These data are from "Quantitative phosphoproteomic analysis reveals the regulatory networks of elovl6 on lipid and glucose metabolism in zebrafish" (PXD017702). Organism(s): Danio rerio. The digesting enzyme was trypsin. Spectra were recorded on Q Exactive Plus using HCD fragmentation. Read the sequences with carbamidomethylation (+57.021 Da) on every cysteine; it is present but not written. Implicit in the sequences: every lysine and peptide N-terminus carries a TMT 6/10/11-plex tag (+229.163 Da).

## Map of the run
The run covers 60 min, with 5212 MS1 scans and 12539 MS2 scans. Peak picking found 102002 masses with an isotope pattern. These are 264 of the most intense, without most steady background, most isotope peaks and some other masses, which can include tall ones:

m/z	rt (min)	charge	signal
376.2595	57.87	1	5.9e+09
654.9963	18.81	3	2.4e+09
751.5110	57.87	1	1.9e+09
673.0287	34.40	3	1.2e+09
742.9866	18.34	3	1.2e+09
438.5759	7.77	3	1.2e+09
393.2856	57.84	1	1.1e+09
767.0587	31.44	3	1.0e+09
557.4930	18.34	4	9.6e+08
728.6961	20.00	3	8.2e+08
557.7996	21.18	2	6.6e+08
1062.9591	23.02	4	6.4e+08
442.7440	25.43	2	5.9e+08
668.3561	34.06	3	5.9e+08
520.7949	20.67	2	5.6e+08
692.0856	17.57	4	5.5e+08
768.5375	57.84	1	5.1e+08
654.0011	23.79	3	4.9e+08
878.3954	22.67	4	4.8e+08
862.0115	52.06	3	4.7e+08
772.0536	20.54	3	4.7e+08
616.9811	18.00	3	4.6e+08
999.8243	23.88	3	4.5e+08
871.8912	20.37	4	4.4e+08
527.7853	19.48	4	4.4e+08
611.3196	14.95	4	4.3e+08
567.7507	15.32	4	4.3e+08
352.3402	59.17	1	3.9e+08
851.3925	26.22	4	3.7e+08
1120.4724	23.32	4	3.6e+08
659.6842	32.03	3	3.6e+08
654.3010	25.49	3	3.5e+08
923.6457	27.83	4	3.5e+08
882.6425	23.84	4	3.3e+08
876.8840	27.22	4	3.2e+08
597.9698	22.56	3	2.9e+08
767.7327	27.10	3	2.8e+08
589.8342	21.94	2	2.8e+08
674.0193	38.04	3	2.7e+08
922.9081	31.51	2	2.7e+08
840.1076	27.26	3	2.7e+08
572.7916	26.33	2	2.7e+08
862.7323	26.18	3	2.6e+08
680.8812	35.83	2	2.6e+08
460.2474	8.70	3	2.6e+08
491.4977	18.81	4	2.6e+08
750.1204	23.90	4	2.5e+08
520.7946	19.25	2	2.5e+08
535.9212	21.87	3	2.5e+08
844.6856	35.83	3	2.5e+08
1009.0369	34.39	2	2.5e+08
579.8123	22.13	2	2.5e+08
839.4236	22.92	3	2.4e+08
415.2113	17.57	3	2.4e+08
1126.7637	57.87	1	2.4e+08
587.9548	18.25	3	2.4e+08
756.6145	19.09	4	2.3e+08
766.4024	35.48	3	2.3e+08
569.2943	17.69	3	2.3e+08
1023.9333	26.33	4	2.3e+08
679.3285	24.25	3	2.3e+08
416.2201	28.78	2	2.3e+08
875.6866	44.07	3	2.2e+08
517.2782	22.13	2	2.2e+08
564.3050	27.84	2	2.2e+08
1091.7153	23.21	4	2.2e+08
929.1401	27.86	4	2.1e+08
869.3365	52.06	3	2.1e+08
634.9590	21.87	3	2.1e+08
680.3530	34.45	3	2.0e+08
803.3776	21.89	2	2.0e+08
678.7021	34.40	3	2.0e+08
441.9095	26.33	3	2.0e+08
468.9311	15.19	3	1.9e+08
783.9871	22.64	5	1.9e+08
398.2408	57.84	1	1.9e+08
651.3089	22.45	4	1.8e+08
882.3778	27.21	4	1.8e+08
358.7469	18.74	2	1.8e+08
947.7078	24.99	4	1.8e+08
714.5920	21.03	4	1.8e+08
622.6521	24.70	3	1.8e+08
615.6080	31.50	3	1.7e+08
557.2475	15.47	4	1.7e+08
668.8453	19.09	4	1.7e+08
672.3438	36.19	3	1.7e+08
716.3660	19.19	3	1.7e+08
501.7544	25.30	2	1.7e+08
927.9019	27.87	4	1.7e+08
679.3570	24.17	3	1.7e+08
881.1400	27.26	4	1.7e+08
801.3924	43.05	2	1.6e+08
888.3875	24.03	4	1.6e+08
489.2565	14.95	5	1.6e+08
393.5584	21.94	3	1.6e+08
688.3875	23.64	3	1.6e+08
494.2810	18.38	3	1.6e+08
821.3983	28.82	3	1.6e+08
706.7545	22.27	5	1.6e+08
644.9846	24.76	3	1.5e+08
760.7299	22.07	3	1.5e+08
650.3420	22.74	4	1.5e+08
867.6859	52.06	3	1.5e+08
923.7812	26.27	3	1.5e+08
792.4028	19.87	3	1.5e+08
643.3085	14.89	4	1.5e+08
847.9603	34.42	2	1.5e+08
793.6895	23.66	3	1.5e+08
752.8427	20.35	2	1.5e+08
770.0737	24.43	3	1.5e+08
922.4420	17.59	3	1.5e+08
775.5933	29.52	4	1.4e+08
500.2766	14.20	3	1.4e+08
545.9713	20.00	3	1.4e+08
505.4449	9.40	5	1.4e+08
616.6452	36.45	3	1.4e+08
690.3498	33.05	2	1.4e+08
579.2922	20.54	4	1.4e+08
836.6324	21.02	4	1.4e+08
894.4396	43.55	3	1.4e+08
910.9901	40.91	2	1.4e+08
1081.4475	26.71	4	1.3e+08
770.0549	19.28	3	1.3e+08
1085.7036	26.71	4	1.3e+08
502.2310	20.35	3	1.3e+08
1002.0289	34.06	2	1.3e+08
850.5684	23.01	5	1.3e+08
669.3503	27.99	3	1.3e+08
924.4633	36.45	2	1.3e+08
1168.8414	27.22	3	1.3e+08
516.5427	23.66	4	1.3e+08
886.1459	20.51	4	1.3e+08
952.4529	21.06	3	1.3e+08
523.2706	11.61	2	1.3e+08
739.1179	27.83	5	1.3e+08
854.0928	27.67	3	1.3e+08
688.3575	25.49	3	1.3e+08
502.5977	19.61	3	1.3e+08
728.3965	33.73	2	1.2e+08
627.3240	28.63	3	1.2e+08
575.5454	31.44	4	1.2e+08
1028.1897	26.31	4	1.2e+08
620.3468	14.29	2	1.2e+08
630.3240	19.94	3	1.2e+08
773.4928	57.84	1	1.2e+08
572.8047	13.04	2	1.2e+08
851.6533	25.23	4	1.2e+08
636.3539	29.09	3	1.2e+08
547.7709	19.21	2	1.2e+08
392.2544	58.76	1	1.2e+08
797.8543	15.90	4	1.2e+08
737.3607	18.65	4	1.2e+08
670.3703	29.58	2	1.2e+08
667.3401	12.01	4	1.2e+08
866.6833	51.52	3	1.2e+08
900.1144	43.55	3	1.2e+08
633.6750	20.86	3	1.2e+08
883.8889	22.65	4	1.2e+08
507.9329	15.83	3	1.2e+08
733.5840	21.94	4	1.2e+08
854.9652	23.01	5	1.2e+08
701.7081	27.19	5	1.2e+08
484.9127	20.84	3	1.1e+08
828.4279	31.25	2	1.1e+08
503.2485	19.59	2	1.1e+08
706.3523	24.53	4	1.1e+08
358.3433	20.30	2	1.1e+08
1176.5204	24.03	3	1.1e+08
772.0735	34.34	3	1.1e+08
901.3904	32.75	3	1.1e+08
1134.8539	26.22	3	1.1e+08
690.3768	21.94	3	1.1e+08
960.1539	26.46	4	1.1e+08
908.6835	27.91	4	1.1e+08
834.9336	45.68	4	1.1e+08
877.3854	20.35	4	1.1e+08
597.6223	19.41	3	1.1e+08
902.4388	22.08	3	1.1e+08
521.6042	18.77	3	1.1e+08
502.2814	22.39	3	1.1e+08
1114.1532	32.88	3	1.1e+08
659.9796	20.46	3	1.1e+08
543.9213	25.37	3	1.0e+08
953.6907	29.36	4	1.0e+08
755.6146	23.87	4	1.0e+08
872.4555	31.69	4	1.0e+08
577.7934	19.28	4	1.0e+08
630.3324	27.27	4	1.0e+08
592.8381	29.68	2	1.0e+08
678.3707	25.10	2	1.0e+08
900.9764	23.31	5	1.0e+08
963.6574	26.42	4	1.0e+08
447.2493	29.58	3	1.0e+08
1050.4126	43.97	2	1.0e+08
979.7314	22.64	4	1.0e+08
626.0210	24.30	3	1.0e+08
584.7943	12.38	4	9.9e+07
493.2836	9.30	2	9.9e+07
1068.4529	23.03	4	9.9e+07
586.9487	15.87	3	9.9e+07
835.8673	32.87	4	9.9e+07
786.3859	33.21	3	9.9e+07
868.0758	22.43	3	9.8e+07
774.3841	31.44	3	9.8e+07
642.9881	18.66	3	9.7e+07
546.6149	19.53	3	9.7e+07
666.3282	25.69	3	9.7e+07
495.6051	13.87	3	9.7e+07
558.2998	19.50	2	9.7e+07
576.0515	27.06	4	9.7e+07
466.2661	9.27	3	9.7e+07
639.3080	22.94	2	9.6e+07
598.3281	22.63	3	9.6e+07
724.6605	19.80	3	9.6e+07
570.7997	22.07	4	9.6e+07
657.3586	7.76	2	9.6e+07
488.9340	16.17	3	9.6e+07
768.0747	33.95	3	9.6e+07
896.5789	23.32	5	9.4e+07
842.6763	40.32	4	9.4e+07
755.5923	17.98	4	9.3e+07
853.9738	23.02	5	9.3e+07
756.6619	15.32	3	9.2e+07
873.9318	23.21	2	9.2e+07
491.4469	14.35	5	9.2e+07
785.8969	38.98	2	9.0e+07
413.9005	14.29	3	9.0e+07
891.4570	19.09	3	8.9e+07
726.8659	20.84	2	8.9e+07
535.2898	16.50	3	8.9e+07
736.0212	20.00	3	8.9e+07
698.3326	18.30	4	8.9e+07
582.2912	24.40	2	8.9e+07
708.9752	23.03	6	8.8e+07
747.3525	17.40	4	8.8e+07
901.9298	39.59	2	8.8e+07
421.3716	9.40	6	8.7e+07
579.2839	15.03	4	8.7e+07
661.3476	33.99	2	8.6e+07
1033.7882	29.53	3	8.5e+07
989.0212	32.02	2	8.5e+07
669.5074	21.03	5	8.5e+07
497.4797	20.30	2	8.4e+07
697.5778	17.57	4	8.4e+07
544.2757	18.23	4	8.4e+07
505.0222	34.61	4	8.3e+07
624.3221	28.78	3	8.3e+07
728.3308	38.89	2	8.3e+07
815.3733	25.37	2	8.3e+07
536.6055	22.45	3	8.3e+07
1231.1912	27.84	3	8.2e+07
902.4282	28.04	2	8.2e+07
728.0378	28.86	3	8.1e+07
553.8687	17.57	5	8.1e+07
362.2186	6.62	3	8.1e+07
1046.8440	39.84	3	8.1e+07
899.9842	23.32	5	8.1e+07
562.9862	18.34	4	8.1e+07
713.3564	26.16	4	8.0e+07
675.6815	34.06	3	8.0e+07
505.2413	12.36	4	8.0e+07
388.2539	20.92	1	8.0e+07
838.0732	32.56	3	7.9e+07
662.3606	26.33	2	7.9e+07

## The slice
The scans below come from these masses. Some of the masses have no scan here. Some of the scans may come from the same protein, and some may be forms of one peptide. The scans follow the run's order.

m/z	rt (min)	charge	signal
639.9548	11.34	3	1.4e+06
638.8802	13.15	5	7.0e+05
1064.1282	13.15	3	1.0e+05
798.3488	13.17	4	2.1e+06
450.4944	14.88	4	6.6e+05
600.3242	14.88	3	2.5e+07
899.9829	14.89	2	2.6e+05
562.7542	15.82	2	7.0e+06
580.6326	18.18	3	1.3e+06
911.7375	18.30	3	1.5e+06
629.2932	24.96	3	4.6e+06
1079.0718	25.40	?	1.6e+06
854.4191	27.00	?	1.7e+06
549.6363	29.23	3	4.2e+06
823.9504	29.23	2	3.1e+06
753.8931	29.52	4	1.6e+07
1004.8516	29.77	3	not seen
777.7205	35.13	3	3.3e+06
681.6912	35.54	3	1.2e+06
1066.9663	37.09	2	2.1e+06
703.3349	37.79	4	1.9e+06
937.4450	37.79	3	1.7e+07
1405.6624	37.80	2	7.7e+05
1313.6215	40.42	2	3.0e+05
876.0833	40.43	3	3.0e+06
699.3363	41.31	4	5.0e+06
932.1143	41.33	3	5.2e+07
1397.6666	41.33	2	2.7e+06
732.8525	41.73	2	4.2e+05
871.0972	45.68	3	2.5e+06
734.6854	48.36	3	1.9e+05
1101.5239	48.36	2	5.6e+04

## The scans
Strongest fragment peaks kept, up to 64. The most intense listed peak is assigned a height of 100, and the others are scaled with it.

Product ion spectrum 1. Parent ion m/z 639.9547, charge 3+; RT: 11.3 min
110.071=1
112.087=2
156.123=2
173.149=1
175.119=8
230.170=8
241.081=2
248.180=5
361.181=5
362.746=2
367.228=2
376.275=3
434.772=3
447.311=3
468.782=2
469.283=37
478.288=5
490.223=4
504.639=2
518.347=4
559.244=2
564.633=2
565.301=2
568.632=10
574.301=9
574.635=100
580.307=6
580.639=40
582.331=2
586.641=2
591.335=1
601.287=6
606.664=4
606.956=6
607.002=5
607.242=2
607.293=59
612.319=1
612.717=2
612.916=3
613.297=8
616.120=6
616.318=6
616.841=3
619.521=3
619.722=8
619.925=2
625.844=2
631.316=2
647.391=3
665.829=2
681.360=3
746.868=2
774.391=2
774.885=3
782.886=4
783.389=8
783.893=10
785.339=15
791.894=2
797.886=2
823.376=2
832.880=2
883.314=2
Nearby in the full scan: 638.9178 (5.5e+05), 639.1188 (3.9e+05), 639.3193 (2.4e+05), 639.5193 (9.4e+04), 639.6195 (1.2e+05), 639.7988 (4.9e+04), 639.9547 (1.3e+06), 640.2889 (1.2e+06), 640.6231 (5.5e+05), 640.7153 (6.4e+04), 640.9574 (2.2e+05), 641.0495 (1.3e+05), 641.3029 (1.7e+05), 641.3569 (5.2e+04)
Shortlist:
1) HKSGS(ph)PES(ph)EGER | firm, 98%
From: Pre-mRNA-processing factor 40 homolog A (prpf40a, Q7ZUE4)
Fragment ions: 607.293 [p-H3PO4^3], 469.283 [b5-H3PO4^2], 785.339 [y7-H3PO4], 230.170 [tag ion], 175.119 [y1], 361.181 [y3], 490.223 [y4], 434.772 [b4^2], 559.244 [y5-H3PO4], 362.746 [b2^2], 112.087 [imm R-NH3], 823.376 [b11-H3PO4^2], 883.314 [y7], 665.829 [b8-H3PO4^2], 367.228 [b1], 582.331 [b7-H3PO4^2], 631.316 [b7^2], 110.071 [imm H]

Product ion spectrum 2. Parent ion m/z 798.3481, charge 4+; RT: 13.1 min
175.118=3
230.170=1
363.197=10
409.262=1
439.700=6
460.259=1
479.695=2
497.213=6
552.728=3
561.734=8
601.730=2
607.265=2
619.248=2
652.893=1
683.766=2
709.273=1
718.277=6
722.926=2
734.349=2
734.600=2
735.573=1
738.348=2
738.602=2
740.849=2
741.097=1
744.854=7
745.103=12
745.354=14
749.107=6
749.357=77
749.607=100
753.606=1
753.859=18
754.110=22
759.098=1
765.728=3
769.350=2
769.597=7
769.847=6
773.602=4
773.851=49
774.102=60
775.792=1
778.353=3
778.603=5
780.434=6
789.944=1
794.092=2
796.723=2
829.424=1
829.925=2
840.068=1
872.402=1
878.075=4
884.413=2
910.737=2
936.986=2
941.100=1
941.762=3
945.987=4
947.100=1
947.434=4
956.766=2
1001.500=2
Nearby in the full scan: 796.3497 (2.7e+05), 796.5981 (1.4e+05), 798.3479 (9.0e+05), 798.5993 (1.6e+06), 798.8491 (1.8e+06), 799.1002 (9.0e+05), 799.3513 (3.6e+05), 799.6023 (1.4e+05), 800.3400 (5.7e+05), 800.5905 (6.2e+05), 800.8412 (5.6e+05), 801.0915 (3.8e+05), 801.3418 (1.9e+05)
Shortlist:
1) TEKPPHRAS(ph)DS(ph)EDEDRDEDTSR | firm, 99%
From: Tetratricopeptide repeat domain 4 (ttc4, Q6IQE3)
Fragment ions: 774.102 [p-H3PO4^4 M+1], 773.851 [p-H3PO4^4], 363.197 [y3], 561.734 [y9^2], 439.700 [y7^2], 718.277 [y12-H3PO4^2], 497.213 [y8^2], 780.434 [b10-H3PO4^2], 552.728 [y9-H2O^2], 175.118 [y1], 619.248 [y10^2], 722.926 [b9-H3PO4^2], 794.092 [p-NH3^4], 607.265 [y5], 683.766 [y11^2], 829.925 [b10^2 M+1], 775.792 [y13-H3PO4^2], 652.893 [b7^2], 460.259 [b2], 230.170 [tag ion], 409.262 [b3^2], 829.424 [b10^2]

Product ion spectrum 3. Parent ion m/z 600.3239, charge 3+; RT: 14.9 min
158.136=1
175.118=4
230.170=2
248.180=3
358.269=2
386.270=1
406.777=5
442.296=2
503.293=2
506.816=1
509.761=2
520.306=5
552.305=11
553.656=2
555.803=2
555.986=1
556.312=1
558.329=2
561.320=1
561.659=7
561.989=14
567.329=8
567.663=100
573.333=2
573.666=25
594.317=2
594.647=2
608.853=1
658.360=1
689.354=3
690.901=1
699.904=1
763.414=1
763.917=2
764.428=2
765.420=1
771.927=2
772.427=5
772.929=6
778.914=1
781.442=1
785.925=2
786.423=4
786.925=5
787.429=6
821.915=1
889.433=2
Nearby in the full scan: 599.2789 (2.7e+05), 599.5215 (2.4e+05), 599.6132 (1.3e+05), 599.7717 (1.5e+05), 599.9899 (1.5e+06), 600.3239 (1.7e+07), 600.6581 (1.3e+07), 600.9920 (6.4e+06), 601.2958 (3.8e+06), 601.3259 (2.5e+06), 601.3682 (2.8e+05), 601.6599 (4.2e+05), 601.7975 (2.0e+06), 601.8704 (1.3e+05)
Shortlist:
1) RKS(ph)AEGEISQR | firm, 99%
From: Protein angel homolog 2 (angel2, Q5RGT6)
Fragment ions: 567.663 [p-H3PO4^3], 406.777 [b3-H3PO4^2], 175.118 [y1], 689.354 [y6], 594.647 [p-NH3^3], 889.433 [y8], 230.170 [tag ion], 594.317 [p-H2O^3], 503.293 [y4], 555.803 [b5^2], 442.296 [b4-H3PO4^2], 506.816 [b5-H3PO4^2], 658.360 [y10-H3PO4^2], 386.270 [b1], 699.904 [b9-H3PO4^2]

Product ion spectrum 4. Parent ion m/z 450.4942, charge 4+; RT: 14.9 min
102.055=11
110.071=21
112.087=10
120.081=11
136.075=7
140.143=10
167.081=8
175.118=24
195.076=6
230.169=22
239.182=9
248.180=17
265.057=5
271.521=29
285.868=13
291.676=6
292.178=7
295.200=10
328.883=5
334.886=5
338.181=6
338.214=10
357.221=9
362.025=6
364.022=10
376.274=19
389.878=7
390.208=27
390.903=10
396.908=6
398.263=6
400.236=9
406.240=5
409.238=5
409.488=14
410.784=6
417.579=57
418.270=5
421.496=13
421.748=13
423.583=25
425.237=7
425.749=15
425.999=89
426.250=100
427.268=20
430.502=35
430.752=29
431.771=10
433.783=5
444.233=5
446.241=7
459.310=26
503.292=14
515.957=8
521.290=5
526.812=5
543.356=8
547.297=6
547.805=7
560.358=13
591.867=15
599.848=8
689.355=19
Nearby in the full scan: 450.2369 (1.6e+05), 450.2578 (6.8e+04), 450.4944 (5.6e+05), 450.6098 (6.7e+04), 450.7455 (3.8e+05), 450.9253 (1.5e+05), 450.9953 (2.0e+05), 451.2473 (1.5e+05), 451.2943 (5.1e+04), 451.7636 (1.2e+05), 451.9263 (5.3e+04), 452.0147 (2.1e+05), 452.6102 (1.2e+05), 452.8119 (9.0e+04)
The same neutral mass as scan 3, in a different charge state and at about the same time. Shared peaks include that scan's y1, y4 and y6.
Shortlist:
1) RKS(ph)AEGEISQR | firm, 98%
From: Protein angel homolog 2 (angel2, Q5RGT6)
Fragment ions: 426.250 [p-H3PO4^4 M+1], 425.999 [p-H3PO4^4], 390.208 [y3], 175.118 [y1], 230.169 [tag ion], 689.355 [y6], 503.292 [y4], 102.055 [imm E], 112.087 [imm R-NH3], 599.848 [b7-H3PO4^2], 389.878 [b6^3], 446.241 [p-NH3^4], 547.297 [b5-NH3^2]

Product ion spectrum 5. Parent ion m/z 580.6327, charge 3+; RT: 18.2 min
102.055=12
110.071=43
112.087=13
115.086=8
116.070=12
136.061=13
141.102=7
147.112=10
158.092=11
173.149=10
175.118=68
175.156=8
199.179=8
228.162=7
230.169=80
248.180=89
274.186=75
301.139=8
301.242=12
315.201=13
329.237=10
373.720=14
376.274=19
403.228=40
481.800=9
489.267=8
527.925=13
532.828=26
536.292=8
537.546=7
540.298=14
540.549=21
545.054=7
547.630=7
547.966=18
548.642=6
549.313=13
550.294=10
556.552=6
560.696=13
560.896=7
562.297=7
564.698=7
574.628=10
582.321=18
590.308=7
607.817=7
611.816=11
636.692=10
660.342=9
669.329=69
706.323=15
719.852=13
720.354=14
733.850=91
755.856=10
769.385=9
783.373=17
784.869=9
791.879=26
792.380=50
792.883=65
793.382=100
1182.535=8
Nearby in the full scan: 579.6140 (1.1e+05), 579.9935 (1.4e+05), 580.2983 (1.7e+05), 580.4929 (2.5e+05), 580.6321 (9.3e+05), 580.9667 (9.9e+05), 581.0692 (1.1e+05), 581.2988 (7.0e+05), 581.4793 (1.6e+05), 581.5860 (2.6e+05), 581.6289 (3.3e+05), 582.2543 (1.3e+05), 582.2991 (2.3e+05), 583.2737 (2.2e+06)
Shortlist:
1) VCECSKDEVR | firm, 99%
From: Integrin beta (itgb1b, Q3YAA0)
Fragment ions: 733.850 [b8^2], 230.169 [tag ion], 274.186 [y2], 669.329 [b7^2], 175.118 [y1], 403.228 [y3], 706.323 [y9^2], 720.354 [int. CSKD], 112.087 [imm R-NH3], 102.055 [imm E], 301.242 [a1], 158.092 [y1-NH3], 611.816 [b6^2], 574.628 [p-H2O^3], 329.237 [b1], 489.267 [b2], 590.308 [a3]

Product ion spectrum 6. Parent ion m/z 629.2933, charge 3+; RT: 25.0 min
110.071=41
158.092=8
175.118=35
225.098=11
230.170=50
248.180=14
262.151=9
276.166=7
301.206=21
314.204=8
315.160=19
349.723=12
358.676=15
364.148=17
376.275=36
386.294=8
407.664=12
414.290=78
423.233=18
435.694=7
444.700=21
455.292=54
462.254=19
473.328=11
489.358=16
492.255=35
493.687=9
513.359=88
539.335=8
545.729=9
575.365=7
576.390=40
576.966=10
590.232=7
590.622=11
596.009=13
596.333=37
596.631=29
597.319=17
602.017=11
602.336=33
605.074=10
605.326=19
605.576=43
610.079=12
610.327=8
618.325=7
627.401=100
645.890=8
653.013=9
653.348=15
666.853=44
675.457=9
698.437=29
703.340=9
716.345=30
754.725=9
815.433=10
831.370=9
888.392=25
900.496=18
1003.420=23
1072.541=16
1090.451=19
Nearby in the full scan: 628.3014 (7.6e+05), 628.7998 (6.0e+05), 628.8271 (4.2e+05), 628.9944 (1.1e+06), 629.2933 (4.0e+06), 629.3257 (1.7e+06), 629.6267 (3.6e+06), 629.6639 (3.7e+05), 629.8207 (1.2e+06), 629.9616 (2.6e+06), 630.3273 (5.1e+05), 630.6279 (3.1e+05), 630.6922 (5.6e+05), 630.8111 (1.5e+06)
Shortlist:
1) ALVNASDGDSHS(ph)FTR | firm, 99%
From: Uncharacterized protein LOC326081 (ifi44a6, A0AB13A994)
Fragment ions: 627.401 [b4], 513.359 [b3], 414.290 [b2], 230.170 [tag ion], 110.071 [imm H], 175.118 [y1], 492.255 [y4-H3PO4], 716.345 [y6-H3PO4], 596.631 [p-H3PO4^3], 698.437 [b5], 888.392 [y8-H3PO4], 1003.420 [y9-H3PO4], 301.206 [b1], 444.700 [y8-H3PO4^2], 1090.451 [y10-H3PO4], 315.160 [y5-H3PO4^2], 900.496 [b7], 423.233 [y3], 364.148 [y5^2], 1072.541 [b9], 358.676 [y6-H3PO4^2], 407.664 [y6^2], 225.098 [int. SH], 831.370 [y7-H3PO4], 545.729 [y10-H3PO4^2], 493.687 [y8^2], 158.092 [y1-NH3], 386.294 [a2], 276.166 [y2], 590.232 [y4]

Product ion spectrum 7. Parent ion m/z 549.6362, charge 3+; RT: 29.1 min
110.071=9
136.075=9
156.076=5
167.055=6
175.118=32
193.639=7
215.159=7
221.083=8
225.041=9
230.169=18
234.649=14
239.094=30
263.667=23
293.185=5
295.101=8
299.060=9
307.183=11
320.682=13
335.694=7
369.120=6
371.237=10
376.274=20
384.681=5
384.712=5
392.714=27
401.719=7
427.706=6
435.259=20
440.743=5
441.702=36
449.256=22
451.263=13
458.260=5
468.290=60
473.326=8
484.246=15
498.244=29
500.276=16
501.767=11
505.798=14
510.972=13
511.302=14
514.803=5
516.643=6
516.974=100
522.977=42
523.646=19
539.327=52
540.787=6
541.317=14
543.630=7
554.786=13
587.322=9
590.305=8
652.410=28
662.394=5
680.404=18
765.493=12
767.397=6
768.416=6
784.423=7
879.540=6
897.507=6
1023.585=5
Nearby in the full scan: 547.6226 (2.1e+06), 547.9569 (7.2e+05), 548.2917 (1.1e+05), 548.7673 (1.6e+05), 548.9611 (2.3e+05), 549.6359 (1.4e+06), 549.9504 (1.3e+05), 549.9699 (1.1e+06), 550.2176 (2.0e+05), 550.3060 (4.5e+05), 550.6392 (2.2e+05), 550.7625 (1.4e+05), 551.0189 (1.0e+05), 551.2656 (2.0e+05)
Shortlist:
1) RAS(ph)SGNLLAPPVR | firm, 98%
From: Differentially expressed in FDCP 6 homolog isoform X1 (def6b, A0A8M1RMZ1)
Fragment ions: 516.974 [p-H3PO4^3], 468.290 [y4], 539.327 [y5], 441.702 [b6^2], 175.118 [y1], 498.244 [b7^2], 652.410 [y6], 392.714 [b6-H3PO4^2], 263.667 [b3-H3PO4^2], 449.256 [b7-H3PO4^2], 230.169 [tag ion], 234.649 [y4^2], 505.798 [b8-H3PO4^2], 541.317 [b9-H3PO4^2], 451.263 [y4-NH3], 554.786 [b8^2], 765.493 [y7], 307.183 [b4-H3PO4^2], 371.237 [y3], 590.305 [b9^2], 335.694 [b5-H3PO4^2], 543.630 [p-H2O^3], 784.423 [b6-H3PO4], 193.639 [b1^2], 879.540 [y8], 897.507 [b7-H3PO4], 1023.585 [y10], 384.681 [b5^2]

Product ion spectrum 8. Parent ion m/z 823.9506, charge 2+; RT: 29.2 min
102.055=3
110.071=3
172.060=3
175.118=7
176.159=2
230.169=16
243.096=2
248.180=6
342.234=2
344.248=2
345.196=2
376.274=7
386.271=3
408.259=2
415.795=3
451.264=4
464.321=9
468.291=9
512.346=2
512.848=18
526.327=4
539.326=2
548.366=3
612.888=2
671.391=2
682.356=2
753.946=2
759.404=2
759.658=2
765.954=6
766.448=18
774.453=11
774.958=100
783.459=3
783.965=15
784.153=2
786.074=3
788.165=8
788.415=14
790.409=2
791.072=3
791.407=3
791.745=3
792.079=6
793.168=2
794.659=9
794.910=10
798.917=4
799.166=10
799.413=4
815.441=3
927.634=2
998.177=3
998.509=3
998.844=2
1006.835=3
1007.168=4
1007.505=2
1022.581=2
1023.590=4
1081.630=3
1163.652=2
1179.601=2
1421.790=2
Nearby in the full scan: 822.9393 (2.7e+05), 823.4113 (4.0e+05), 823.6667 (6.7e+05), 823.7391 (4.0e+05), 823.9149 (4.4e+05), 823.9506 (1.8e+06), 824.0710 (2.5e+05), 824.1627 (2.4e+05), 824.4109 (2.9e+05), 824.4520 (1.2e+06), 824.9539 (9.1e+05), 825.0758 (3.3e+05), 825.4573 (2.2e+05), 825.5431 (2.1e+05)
The same neutral mass as scan 7, in a different charge state and at about the same time. Recurring here: that scan's y1, y4, y5 and y10.
Shortlist:
1) RAS(ph)SGNLLAPPVR | good, 85%
From: Differentially expressed in FDCP 6 homolog isoform X1 (def6b, A0A8M1RMZ1)
Fragment ions: 774.958 [p-H3PO4^2], 230.169 [tag ion], 468.291 [y4], 175.118 [y1], 1023.590 [y10], 526.327 [b3-H3PO4], 451.264 [y4-NH3], 1081.630 [b9-H3PO4], 386.271 [b1], 815.441 [p-NH3^2], 1179.601 [b9], 1163.652 [y12-H3PO4], 539.326 [y5]

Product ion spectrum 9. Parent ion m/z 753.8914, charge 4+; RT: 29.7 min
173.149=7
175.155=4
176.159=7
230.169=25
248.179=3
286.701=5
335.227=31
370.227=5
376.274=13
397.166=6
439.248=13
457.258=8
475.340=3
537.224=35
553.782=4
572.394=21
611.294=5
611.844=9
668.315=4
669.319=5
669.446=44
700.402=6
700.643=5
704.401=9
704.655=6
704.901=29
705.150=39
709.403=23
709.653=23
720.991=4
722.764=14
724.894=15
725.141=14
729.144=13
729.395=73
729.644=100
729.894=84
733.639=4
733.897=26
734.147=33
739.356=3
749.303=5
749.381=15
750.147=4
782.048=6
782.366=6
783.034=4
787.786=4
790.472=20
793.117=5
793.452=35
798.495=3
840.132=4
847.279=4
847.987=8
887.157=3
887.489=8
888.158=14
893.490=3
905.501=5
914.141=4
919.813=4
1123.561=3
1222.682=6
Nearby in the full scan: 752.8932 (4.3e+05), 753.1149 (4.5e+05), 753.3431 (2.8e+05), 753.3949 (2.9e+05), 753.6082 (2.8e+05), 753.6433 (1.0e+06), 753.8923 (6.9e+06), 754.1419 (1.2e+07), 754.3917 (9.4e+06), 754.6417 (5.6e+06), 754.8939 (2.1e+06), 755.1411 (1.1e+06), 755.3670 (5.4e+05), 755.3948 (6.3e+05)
Shortlist:
1) S(ph)AS(ph)PDKNDKPPTEEPPVK | firm, 99%
From: Pre-mRNA-splicing factor CWC22 homolog (cwc22, Q08C72)
Fragment ions: 729.644 [p-H3PO4^4 M+1], 729.894 [p-H3PO4^4 M+2], 729.395 [p-H3PO4^4], 669.446 [y4], 537.224 [b3-H3PO4], 793.452 [y15^3], 335.227 [y4^2], 230.169 [tag ion], 572.394 [y3], 790.472 [y10^2], 749.381 [p-H2O^4], 722.764 [y13^3], 376.274 [y1], 611.844 [y9^2], 847.987 [y11^2], 1222.682 [y9], 397.166 [b1], 370.227 [b2-H3PO4], 749.303 [b5-H3PO4], 286.701 [y3^2], 553.782 [b6-H3PO4^2], 668.315 [b8-H3PO4^2], 847.279 [b5], 475.340 [y2], 798.495 [y5], 1123.561 [b14-H3PO4^2]

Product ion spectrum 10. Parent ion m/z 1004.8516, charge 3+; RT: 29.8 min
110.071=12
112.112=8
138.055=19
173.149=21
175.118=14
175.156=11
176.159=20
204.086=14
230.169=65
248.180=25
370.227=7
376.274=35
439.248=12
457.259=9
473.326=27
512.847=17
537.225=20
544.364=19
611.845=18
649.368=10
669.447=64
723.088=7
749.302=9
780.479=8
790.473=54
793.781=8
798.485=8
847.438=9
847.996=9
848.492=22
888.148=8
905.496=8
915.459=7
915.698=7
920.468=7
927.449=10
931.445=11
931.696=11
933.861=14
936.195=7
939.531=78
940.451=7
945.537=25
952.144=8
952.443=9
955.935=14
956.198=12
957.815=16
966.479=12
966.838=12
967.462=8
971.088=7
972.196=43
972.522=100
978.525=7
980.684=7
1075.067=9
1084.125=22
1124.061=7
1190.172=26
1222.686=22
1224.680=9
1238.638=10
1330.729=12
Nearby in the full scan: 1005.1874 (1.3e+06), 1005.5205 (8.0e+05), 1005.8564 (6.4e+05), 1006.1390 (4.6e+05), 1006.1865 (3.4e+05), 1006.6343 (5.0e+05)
Same neutral mass as scan 9, at another charge and at about the same time. Shared peaks include that scan's y1, y4, y5, y9, y9^2 and y10^2.
Shortlist:
1) S(ph)AS(ph)PDKNDKPPTEEPPVK | firm, 98%
From: Pre-mRNA-splicing factor CWC22 homolog (cwc22, Q08C72)
Fragment ions: 972.522 [p-H3PO4^3 M+1], 230.169 [tag ion], 669.447 [y4], 790.473 [y10^2], 972.196 [p-H3PO4^3], 376.274 [y1], 1222.686 [y9], 537.225 [b3-H3PO4], 611.845 [y9^2], 749.302 [b5-H3PO4], 780.479 [y5-H2O], 798.485 [y5], 370.227 [b2-H3PO4]

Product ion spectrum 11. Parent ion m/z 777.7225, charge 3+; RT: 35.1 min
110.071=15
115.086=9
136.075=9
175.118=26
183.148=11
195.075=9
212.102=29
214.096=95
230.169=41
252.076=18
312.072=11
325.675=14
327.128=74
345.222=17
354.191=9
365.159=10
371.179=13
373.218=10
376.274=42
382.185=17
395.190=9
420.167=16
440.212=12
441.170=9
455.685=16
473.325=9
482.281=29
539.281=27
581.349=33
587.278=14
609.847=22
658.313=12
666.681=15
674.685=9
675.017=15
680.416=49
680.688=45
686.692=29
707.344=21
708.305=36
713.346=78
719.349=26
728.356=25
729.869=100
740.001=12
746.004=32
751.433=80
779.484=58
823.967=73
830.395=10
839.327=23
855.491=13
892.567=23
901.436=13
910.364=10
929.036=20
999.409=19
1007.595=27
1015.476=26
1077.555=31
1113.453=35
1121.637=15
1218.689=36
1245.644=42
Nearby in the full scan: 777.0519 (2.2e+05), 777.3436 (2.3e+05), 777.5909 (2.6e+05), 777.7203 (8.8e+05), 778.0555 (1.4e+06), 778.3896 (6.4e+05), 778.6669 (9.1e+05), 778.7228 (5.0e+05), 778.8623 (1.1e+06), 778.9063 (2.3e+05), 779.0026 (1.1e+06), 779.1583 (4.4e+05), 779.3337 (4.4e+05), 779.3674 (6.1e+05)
Shortlist:
1) QCS(ph)ATAANPNDIVVVHGLR | firm, 98%
From: 3-ketoacyl-CoA thiolase, peroxisomal (acaa1, Q6GQN6)
Fragment ions: 327.128 [int. PND], 779.484 [y7], 680.416 [y6], 230.169 [tag ion], 1218.689 [y11], 1113.453 [b8], 581.349 [y5], 482.281 [y4], 1007.595 [y9], 539.281 [int. PNDIV], 175.118 [y1], 1015.476 [b8-H3PO4], 839.327 [b5-H2O], 892.567 [y8], 609.847 [y11^2], 999.409 [b7], 345.222 [y3], 110.071 [imm H], 1121.637 [y10], 587.278 [b3-H3PO4], 901.436 [b7-H3PO4], 440.212 [int. PNDI], 658.313 [b4-H3PO4], 910.364 [b6-H2O], 830.395 [b6-H3PO4], 441.170 [int. NPND]

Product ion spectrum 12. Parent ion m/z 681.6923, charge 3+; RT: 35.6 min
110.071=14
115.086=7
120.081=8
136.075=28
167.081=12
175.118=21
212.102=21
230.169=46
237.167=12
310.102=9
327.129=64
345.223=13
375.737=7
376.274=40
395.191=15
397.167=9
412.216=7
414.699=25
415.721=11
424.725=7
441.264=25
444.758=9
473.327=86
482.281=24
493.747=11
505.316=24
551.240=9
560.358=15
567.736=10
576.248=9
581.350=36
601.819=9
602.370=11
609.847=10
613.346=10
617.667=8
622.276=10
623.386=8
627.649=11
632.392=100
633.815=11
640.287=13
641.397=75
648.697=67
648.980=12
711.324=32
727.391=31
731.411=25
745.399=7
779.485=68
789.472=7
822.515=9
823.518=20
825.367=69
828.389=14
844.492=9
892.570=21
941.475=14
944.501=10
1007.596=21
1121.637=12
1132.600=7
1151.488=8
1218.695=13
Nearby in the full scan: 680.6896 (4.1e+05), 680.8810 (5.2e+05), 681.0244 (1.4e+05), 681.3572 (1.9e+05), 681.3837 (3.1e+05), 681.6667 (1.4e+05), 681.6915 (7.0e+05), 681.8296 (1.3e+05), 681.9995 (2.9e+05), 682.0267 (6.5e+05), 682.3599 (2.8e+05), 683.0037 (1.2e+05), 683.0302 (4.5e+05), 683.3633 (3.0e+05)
Relative to scan 11, this peptide measures about 288.09 Da lighter. Recurring here: scan 11's y4, y5, y7, y8, y9, y10, y11 and y11^2. Moved by the same mass: scan 11's b7 to 711.324 (b5 here), b8 to 825.367 (b6 here).
Shortlist:
1) S(ph)ATAANPNDIVVVHGLR | firm, 98%
From: 3-ketoacyl-CoA thiolase, peroxisomal (acaa1, Q6GQN6)
Fragment ions: 825.367 [b6], 779.485 [y7], 327.129 [int. PND], 230.169 [tag ion], 581.350 [y5], 711.324 [b5], 727.391 [b6-H3PO4], 482.281 [y4], 1007.596 [y9], 892.570 [y8], 175.118 [y1], 110.071 [imm H], 345.223 [y3], 640.287 [b4], 1218.695 [y11], 1121.637 [y10], 613.346 [b5-H3PO4], 609.847 [y11^2], 622.276 [b4-H2O], 551.240 [b3-H2O], 397.167 [b1], 1151.488 [b9]

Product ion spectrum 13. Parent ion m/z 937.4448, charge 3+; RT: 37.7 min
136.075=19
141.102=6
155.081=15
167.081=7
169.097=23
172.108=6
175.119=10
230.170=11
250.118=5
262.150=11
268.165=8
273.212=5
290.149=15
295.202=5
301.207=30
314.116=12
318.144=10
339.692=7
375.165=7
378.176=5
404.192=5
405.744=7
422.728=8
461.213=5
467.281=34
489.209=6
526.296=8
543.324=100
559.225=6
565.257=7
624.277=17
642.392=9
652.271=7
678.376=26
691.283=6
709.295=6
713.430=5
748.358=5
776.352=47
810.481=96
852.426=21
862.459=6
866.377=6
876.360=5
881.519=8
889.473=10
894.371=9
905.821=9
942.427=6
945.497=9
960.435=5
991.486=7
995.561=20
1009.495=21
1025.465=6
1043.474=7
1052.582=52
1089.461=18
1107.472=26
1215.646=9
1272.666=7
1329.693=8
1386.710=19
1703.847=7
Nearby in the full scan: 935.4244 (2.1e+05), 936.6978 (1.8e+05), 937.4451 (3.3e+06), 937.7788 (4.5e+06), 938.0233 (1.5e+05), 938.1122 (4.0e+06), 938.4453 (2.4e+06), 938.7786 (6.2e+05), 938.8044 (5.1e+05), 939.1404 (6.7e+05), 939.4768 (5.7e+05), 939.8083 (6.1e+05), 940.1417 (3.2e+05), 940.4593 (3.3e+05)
Shortlist:
1) APS(ph)PNPSM(ox)PGYGGGYGGGAPAVPAISR | firm, 99%
From: Annexin (anxa11a, B8A4V2)
Fragment ions: 543.324 [y5], 810.481 [y8], 1052.582 [y12], 776.352 [b5], 467.281 [b3-H3PO4], 301.207 [b1], 1107.472 [b8], 678.376 [b5-H3PO4], 169.097 [int. AP], 1009.495 [b8-H3PO4], 852.426 [y19^2], 995.561 [y11], 1386.710 [y16], 136.075 [imm Y], 1089.461 [b8-H2O], 155.081 [int. PG], 230.170 [tag ion], 262.150 [y2], 318.144 [int. PGY], 175.119 [y1], 642.392 [y6], 1215.646 [y13], 268.165 [int. PAV], 1329.693 [y15], 526.296 [y5-NH3], 881.519 [y9], 405.744 [y8^2], 565.257 [b3], 1703.847 [y19], 1272.666 [y14], 1043.474 [b8-CH4SO], 375.165 [int. PGYG], 942.427 [b7-H2O], 141.102 [int. AP-CO], 489.209 [int. PGYGGG], 862.459 [b7-H3PO4], 960.435 [b7], 273.212 [a1], 713.430 [y7], 748.358 [a5]

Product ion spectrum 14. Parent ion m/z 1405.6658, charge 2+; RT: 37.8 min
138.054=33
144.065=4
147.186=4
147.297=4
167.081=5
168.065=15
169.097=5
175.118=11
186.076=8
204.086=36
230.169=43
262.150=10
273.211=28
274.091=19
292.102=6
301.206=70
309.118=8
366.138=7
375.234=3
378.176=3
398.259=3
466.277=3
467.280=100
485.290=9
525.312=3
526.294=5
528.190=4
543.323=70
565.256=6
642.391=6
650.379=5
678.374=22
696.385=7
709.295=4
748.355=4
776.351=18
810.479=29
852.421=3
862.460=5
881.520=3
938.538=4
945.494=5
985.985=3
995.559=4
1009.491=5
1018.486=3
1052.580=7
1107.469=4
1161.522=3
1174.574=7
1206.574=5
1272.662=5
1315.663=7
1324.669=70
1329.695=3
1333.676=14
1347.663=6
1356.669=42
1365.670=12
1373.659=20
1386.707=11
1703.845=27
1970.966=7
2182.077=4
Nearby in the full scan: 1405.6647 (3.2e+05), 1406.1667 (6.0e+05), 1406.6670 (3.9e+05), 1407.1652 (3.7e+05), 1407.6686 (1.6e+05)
The same neutral mass as scan 13, at another charge and at about the same time. Recurring here: scan 13's y9, y11, y12, y14, y15, y16, y19 and y19^2.
Shortlist:
1) APS(ph)PNPSM(ox)PGYGGGYGGGAPAVPAISR | firm, 99%
From: Annexin (anxa11a, B8A4V2)
Fragment ions: 467.280 [b3-H3PO4], 301.206 [b1], 543.323 [y5], 230.169 [tag ion], 1356.669 [p-H3PO4^2], 810.479 [y8], 273.211 [a1], 1703.845 [y19], 678.374 [b5-H3PO4], 1373.659 [p-CH4SO^2], 776.351 [b5], 175.118 [y1], 1386.707 [y16], 262.150 [y2], 1052.580 [y12], 1970.966 [y22-CH4SO], 565.256 [b3], 642.391 [y6], 526.294 [y5-NH3], 1009.491 [b8-H3PO4], 862.460 [b7-H3PO4], 169.097 [int. AP], 1272.662 [y14], 1206.574 [y26-H3PO4^2], 1107.469 [b8], 938.538 [y10], 748.355 [a5], 995.559 [y11], 375.234 [y3], 1329.695 [y15], 398.259 [b2], 525.312 [y5-H2O], 852.421 [y19^2], 881.520 [y9]

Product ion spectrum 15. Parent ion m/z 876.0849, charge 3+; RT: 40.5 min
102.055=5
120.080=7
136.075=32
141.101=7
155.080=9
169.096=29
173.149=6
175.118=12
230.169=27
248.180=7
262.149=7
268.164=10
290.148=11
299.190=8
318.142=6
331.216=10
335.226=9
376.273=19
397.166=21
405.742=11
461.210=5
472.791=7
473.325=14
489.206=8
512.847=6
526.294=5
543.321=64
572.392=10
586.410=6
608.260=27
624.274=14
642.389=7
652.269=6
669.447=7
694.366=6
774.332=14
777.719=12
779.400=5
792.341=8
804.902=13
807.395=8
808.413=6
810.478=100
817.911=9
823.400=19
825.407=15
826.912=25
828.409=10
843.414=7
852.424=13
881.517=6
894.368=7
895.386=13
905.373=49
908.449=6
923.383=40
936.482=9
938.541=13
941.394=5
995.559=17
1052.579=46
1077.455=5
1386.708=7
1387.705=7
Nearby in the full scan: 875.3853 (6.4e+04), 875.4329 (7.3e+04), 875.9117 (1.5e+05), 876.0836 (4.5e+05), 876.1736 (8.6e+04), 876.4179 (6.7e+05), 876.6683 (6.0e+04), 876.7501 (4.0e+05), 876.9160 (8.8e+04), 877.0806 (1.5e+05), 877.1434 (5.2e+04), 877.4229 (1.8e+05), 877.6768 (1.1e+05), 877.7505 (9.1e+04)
Relative to scan 13, the neutral mass is about 184.08 Da lighter. Recurring here: scan 13's y6, y8, y8^2, y9, y11, y12, y16 and y19^2. Moved by the same mass: scan 13's b8 to 923.383 (b6 here).
Shortlist:
1) S(ph)PNPSMPGYGGGYGGGAPAVPAISR | firm, 99%
From: Annexin (anxa11a, B8A4V2)
Fragment ions: 810.478 [y8], 543.321 [y5], 905.373 [b6-H2O], 1052.579 [y12], 923.383 [b6], 136.075 [imm Y], 169.096 [int. AP], 608.260 [b3], 230.169 [tag ion], 397.166 [b1], 995.559 [y11], 825.407 [b6-H3PO4], 774.332 [b5-H2O], 624.274 [int. PNPSMP], 852.424 [y19^2], 938.541 [y10], 895.386 [a6], 175.118 [y1], 405.742 [y8^2], 268.164 [int. PAV], 155.080 [int. PG], 792.341 [b5], 489.206 [int. PGYGGG], 262.149 [y2], 1387.705 [y16 M+1], 141.101 [int. AP-CO], 843.414 [p-H3PO4^3], 1386.708 [y16], 642.389 [y6], 318.142 [int. PGY], 881.517 [y9], 694.366 [b5-H3PO4], 526.294 [y5-NH3], 1077.455 [b8]

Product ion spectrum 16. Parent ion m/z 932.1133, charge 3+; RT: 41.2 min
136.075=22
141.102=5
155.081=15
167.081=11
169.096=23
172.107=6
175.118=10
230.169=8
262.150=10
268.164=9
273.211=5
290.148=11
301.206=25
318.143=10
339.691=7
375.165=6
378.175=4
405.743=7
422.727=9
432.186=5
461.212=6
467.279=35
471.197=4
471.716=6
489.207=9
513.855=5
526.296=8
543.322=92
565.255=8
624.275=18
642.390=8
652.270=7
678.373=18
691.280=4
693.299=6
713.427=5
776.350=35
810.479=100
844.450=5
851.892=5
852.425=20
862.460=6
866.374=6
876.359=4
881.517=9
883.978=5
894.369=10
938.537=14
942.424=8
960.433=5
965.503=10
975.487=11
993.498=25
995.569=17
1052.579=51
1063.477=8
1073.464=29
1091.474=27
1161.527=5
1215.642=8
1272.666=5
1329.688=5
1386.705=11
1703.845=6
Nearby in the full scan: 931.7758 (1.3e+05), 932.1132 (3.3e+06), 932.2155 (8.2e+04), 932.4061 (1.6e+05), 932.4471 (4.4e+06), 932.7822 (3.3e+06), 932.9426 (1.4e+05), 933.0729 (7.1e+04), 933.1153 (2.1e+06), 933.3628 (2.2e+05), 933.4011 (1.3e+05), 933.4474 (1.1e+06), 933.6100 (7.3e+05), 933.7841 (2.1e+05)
Against scan 13, this peptide measures about 15.99 Da lighter. The peaks in common include that scan's y9, y12, y13, y14, y15, y16, y19 and y19^2. Shifted by that mass: that scan's b8 to 1091.474.
Shortlist:
1) APS(ph)PNPSMPGYGGGYGGGAPAVPAISR | firm, 99%
From: Annexin (anxa11a, B8A4V2)
Fragment ions: 810.479 [y8], 543.322 [y5], 1052.579 [y12], 776.350 [b5], 467.279 [b3-H3PO4], 1073.464 [b8-H2O], 1091.474 [b8], 301.206 [b1], 993.498 [b8-H3PO4], 169.096 [int. AP], 136.075 [imm Y], 852.425 [y19^2], 624.275 [int. PNPSMP], 678.373 [b5-H3PO4], 155.081 [int. PG], 938.537 [y10], 1386.705 [y16], 175.118 [y1], 262.150 [y2], 318.143 [int. PGY], 489.207 [int. PGYGGG], 881.517 [y9], 268.164 [int. PAV], 1063.477 [a8], 230.169 [tag ion], 642.390 [y6], 942.424 [b7-H2O], 1215.642 [y13], 526.296 [y5-NH3], 565.255 [b3], 405.743 [y8^2], 1703.845 [y19], 375.165 [int. PGYG], 862.460 [b7-H3PO4], 141.102 [int. AP-CO], 273.211 [a1], 713.427 [y7], 1272.666 [y14], 1329.688 [y15], 432.186 [int. PGYGG], 960.433 [b7]

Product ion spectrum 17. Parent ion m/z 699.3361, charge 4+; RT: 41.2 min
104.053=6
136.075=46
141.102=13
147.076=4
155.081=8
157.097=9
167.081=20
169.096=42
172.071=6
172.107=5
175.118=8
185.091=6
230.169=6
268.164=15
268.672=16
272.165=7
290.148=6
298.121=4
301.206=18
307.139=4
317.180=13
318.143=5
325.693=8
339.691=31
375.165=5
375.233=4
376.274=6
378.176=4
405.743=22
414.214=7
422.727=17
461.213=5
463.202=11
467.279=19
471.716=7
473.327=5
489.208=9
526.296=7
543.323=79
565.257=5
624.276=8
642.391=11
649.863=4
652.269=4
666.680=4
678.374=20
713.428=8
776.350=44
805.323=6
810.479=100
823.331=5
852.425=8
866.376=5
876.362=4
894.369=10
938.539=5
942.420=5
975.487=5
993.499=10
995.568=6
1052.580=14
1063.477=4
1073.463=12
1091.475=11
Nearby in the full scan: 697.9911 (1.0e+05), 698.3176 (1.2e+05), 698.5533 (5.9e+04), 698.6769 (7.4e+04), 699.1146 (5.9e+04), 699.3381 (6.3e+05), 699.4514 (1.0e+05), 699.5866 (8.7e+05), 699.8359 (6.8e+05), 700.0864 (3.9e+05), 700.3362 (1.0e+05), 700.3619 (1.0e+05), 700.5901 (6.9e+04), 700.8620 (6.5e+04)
The same neutral mass as scan 16, in a different charge state and at about the same time. The peaks in common include that scan's y5, y6, y7, y8, y8^2, y10, y12 and y19^2.
Shortlist:
1) APS(ph)PNPSMPGYGGGYGGGAPAVPAISR | firm, 99%
From: Annexin (anxa11a, B8A4V2)
Fragment ions: 810.479 [y8], 543.323 [y5], 136.075 [imm Y], 776.350 [b5], 169.096 [int. AP], 405.743 [y8^2], 167.081 [int. PS-H2O], 678.374 [b5-H3PO4], 467.279 [b3-H3PO4], 301.206 [b1], 268.164 [int. PAV], 1052.580 [y12], 141.102 [int. AP-CO], 1073.463 [b8-H2O], 642.391 [y6], 1091.475 [b8], 993.499 [b8-H3PO4], 489.208 [int. PGYGGG], 157.097 [int. PS-CO], 155.081 [int. PG], 624.276 [int. PNPSMP], 852.425 [y19^2], 713.428 [y7], 175.118 [y1], 272.165 [y5^2], 526.296 [y5-NH3], 995.568 [y11], 104.053 [imm M], 185.091 [int. PS], 230.169 [tag ion], 172.071 [int. GGG], 942.420 [b7-H2O], 938.539 [y10], 318.143 [int. PGY], 375.165 [int. PGYG], 565.257 [b3], 375.233 [y3], 1063.477 [a8]

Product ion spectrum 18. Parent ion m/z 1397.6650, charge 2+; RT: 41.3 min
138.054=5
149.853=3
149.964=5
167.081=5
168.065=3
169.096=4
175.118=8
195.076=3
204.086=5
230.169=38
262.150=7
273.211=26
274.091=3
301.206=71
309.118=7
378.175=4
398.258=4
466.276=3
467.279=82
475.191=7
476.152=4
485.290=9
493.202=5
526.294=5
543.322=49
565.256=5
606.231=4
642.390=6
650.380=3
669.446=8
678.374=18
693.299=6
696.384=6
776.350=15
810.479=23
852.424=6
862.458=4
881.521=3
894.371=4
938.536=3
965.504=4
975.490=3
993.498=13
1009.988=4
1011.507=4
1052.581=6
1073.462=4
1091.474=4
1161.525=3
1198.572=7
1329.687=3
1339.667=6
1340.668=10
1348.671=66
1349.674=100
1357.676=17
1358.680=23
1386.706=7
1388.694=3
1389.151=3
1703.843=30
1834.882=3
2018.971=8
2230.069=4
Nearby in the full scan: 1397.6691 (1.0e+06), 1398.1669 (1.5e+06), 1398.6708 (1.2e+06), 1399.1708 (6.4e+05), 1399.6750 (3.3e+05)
The same neutral mass as scan 17, in a different charge state and at about the same time. Recurring here: that scan's b8, y1, y5, y6, y8, y10, y12 and y19^2.
Shortlist:
1) APS(ph)PNPSMPGYGGGYGGGAPAVPAISR | firm, 99%
From: Annexin (anxa11a, B8A4V2)
Fragment ions: 467.279 [b3-H3PO4], 301.206 [b1], 1348.671 [p-H3PO4^2], 543.322 [y5], 230.169 [tag ion], 1703.843 [y19], 273.211 [a1], 810.479 [y8], 678.374 [b5-H3PO4], 776.350 [b5], 993.498 [b8-H3PO4], 2018.971 [y22], 175.118 [y1], 1386.706 [y16], 262.150 [y2], 1198.572 [y26-H3PO4^2], 852.424 [y19^2], 1052.581 [y12], 642.390 [y6], 565.256 [b3], 526.294 [y5-NH3], 862.458 [b7-H3PO4], 1073.462 [b8-H2O], 398.258 [b2], 1091.474 [b8], 2230.069 [y24], 1009.988 [y22^2], 169.096 [int. AP], 476.152 [int. PS(ph)PN], 1329.687 [y15], 1834.882 [y20], 1389.151 [p-NH3^2], 881.521 [y9], 938.536 [y10]

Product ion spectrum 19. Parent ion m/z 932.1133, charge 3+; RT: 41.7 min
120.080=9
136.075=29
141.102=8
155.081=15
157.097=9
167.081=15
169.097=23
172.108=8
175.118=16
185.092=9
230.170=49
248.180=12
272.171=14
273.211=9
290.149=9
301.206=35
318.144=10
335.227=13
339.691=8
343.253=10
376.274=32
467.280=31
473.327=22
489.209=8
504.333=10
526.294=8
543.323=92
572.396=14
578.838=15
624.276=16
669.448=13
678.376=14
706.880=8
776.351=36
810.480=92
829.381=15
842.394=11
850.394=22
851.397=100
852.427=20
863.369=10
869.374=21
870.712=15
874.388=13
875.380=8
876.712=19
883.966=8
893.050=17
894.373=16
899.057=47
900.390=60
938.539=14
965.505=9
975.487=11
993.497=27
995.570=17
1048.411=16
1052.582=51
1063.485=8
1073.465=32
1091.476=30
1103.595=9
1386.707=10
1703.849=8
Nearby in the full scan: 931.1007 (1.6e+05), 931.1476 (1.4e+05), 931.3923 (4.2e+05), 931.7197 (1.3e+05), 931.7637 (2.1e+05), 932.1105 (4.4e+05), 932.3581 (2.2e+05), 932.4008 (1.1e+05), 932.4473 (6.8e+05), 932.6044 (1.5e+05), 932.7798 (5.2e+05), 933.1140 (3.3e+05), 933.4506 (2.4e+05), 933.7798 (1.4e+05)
Same precursor as scan 16. The peaks in common include scan 16's y1, y5, y8, y10, y12, y16, y19 and y19^2.
Shortlist:
1) APS(ph)PNPSMPGYGGGYGGGAPAVPAISR | good, 90%
From: Annexin (anxa11a, B8A4V2)
Fragment ions: 543.323 [y5], 810.480 [y8], 1052.582 [y12], 230.170 [tag ion], 776.351 [b5], 301.206 [b1], 1073.465 [b8-H2O], 467.280 [b3-H3PO4], 1091.476 [b8], 136.075 [imm Y], 993.497 [b8-H3PO4], 169.097 [int. AP], 852.427 [y19^2], 995.570 [y11], 175.118 [y1], 624.276 [int. PNPSMP], 167.081 [int. PS-H2O], 155.081 [int. PG], 678.376 [b5-H3PO4], 938.539 [y10], 318.144 [int. PGY], 1386.707 [y16], 185.092 [int. PS], 273.211 [a1], 157.097 [int. PS-CO], 1703.849 [y19], 489.209 [int. PGYGGG], 141.102 [int. AP-CO], 526.294 [y5-NH3], 1063.485 [a8]

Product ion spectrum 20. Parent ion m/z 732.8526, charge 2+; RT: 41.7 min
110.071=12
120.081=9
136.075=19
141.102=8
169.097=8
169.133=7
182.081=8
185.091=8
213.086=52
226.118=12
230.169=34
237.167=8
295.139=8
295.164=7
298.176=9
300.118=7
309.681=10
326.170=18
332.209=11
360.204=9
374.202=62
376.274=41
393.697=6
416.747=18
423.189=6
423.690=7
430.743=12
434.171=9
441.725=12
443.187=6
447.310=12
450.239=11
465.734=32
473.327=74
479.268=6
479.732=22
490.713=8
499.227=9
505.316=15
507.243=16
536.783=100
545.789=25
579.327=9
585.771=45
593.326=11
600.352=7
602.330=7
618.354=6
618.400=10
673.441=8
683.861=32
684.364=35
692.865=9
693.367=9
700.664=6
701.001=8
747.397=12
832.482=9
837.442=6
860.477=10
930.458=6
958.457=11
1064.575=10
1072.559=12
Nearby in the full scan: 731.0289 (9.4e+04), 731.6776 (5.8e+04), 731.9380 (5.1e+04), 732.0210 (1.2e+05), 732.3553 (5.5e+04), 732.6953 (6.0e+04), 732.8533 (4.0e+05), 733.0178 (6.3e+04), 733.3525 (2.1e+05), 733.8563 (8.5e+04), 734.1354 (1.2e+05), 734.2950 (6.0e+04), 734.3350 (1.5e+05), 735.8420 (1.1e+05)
Shortlist:
1) RYS(ph)ELPDIY | firm, 99%
From: Oxysterol-binding protein (osbpl2a, E7F4S3)
Fragment ions: 536.783 [b7-H3PO4^2], 374.202 [b4-H3PO4^2], 585.771 [b7^2], 684.364 [p-H3PO4^2 M+1], 230.169 [tag ion], 683.861 [p-H3PO4^2], 479.732 [b5^2], 136.075 [imm Y], 326.170 [int. LPD], 507.243 [y4], 430.743 [b5-H3PO4^2], 1072.559 [b7-H3PO4], 747.397 [b4-H3PO4], 958.457 [b5], 593.326 [b8-H3PO4^2], 860.477 [b5-H3PO4], 182.081 [y1], 295.164 [y2], 618.354 [b3-H3PO4], 930.458 [a5], 423.189 [b4^2], 479.268 [b6-H3PO4^2]

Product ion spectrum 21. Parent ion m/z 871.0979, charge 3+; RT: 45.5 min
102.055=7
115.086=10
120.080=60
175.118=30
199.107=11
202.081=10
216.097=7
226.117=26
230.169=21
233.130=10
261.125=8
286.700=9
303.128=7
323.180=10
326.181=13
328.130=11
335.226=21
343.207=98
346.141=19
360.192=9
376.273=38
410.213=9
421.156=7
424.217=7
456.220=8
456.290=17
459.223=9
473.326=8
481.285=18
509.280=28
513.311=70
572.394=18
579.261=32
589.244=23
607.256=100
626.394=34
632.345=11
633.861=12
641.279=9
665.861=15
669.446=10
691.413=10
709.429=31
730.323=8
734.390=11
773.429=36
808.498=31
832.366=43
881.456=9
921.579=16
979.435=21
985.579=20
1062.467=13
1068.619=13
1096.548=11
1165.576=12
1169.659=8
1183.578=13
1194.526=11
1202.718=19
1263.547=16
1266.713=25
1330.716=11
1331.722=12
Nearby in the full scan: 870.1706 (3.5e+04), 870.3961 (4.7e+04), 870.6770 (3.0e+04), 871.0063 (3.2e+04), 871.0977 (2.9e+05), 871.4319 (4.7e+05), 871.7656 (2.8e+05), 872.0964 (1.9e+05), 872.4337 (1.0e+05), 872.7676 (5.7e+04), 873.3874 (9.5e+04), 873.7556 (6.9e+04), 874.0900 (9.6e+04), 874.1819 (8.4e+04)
Shortlist: none found

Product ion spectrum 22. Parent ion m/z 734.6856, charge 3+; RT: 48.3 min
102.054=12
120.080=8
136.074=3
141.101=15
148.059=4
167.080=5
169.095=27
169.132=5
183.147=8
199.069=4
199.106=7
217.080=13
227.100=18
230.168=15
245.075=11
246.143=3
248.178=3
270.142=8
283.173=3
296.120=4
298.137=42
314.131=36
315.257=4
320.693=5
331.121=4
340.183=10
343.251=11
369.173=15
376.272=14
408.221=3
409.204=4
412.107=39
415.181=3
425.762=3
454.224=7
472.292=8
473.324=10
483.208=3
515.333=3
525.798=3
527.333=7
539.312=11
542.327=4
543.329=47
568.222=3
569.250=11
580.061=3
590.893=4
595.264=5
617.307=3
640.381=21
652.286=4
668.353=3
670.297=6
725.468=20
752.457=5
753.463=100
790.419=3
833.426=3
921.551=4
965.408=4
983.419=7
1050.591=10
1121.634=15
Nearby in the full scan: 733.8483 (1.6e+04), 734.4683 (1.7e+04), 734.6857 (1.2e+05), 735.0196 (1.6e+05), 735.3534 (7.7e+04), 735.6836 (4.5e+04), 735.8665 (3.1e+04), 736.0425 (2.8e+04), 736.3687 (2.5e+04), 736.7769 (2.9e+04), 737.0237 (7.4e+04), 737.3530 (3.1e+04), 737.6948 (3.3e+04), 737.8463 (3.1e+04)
Shortlist:
1) LEAPIPAEAPELNDTPS(ph)E | firm, 99%
From: Uncharacterized protein LOC793726 (zgc:194297, B3DHT3)
Fragment ions: 753.463 [b5], 543.329 [b3], 298.137 [int. EAP], 412.107 [y3], 314.131 [y3-H3PO4], 169.095 [int. AP], 640.381 [b4], 725.468 [a5], 227.100 [int. PE], 369.173 [int. PAEA], 1121.634 [b9], 230.168 [tag ion], 141.101 [int. AP-CO], 217.080 [y2-H3PO4], 102.054 [imm E], 343.251 [b1], 569.250 [int. PELND], 340.183 [int. PEL], 1050.591 [b8], 472.292 [b2], 454.224 [int. PELN], 983.419 [y9-H3PO4], 199.106 [int. TP], 670.297 [int. PELNDT], 595.264 [int. PAEAPE], 921.551 [b7], 331.121 [int. NDT], 148.059 [y1], 315.257 [a1], 415.181 [y4-H3PO4], 515.333 [a3]

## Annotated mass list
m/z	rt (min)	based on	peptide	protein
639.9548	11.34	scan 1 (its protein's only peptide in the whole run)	HKSGS(ph)PES(ph)EGER	prpf40a (rests on one peptide)
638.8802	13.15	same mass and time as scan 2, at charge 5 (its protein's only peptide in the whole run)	TEKPPHRAS(ph)DS(ph)EDEDRDEDTSR	ttc4 (rests on one peptide)
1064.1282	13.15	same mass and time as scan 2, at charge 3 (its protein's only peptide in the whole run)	TEKPPHRAS(ph)DS(ph)EDEDRDEDTSR	ttc4 (rests on one peptide)
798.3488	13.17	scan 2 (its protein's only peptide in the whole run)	TEKPPHRAS(ph)DS(ph)EDEDRDEDTSR	ttc4 (rests on one peptide)
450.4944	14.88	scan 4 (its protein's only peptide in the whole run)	RKS(ph)AEGEISQR	angel2 (rests on one peptide)
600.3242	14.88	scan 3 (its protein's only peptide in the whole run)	RKS(ph)AEGEISQR	angel2 (rests on one peptide)
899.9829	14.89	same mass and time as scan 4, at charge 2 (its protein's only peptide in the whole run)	RKS(ph)AEGEISQR	angel2 (rests on one peptide)
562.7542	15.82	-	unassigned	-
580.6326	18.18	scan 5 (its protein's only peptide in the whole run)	VCECSKDEVR	itgb1b (rests on one peptide)
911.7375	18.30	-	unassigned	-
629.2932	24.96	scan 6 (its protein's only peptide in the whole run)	ALVNASDGDSHS(ph)FTR	ifi44a6 (rests on one peptide)
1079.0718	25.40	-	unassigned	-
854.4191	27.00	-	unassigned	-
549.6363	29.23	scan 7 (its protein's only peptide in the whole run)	RAS(ph)SGNLLAPPVR	def6b (rests on one peptide)
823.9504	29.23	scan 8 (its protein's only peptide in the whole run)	RAS(ph)SGNLLAPPVR	def6b (rests on one peptide)
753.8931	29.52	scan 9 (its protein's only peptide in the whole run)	S(ph)AS(ph)PDKNDKPPTEEPPVK	cwc22 (rests on one peptide)
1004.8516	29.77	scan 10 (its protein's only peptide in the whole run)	S(ph)AS(ph)PDKNDKPPTEEPPVK	cwc22 (rests on one peptide)
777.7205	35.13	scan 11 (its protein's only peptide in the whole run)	QCS(ph)ATAANPNDIVVVHGLR	acaa1 (rests on one peptide)
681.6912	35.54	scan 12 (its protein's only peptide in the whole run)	S(ph)ATAANPNDIVVVHGLR	acaa1 (rests on one peptide)
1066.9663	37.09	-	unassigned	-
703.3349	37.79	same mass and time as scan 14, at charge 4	APS(ph)PNPSM(ox)PGYGGGYGGGAPAVPAISR	anxa11a
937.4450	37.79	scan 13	APS(ph)PNPSM(ox)PGYGGGYGGGAPAVPAISR	anxa11a
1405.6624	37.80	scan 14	APS(ph)PNPSM(ox)PGYGGGYGGGAPAVPAISR	anxa11a
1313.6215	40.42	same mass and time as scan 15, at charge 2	S(ph)PNPSMPGYGGGYGGGAPAVPAISR	anxa11a
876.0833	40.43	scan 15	S(ph)PNPSMPGYGGGYGGGAPAVPAISR	anxa11a
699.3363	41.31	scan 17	APS(ph)PNPSMPGYGGGYGGGAPAVPAISR	anxa11a
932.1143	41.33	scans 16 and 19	APS(ph)PNPSMPGYGGGYGGGAPAVPAISR	anxa11a
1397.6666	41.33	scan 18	APS(ph)PNPSMPGYGGGYGGGAPAVPAISR	anxa11a
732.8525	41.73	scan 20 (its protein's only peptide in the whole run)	RYS(ph)ELPDIY	osbpl2a (rests on one peptide)
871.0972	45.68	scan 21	unassigned	-
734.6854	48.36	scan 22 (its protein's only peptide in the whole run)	LEAPIPAEAPELNDTPS(ph)E	Uncharacterized protein LOC793726 (B3DHT3) (rests on one peptide)
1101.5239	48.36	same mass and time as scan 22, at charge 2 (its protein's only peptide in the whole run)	LEAPIPAEAPELNDTPS(ph)E	Uncharacterized protein LOC793726 (B3DHT3) (rests on one peptide)

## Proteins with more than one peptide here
- Scans 11 and 12: 2 peptides of 3-ketoacyl-CoA thiolase, peroxisomal (acaa1, Q6GQN6). These scans cover residues 21-39 of its 418 residues.
- Scans 13, 14, 15, 16, 17, 18 and 19: 2 peptides of Annexin (anxa11a, B8A4V2). These scans cover residues 183-209 of its 526 residues.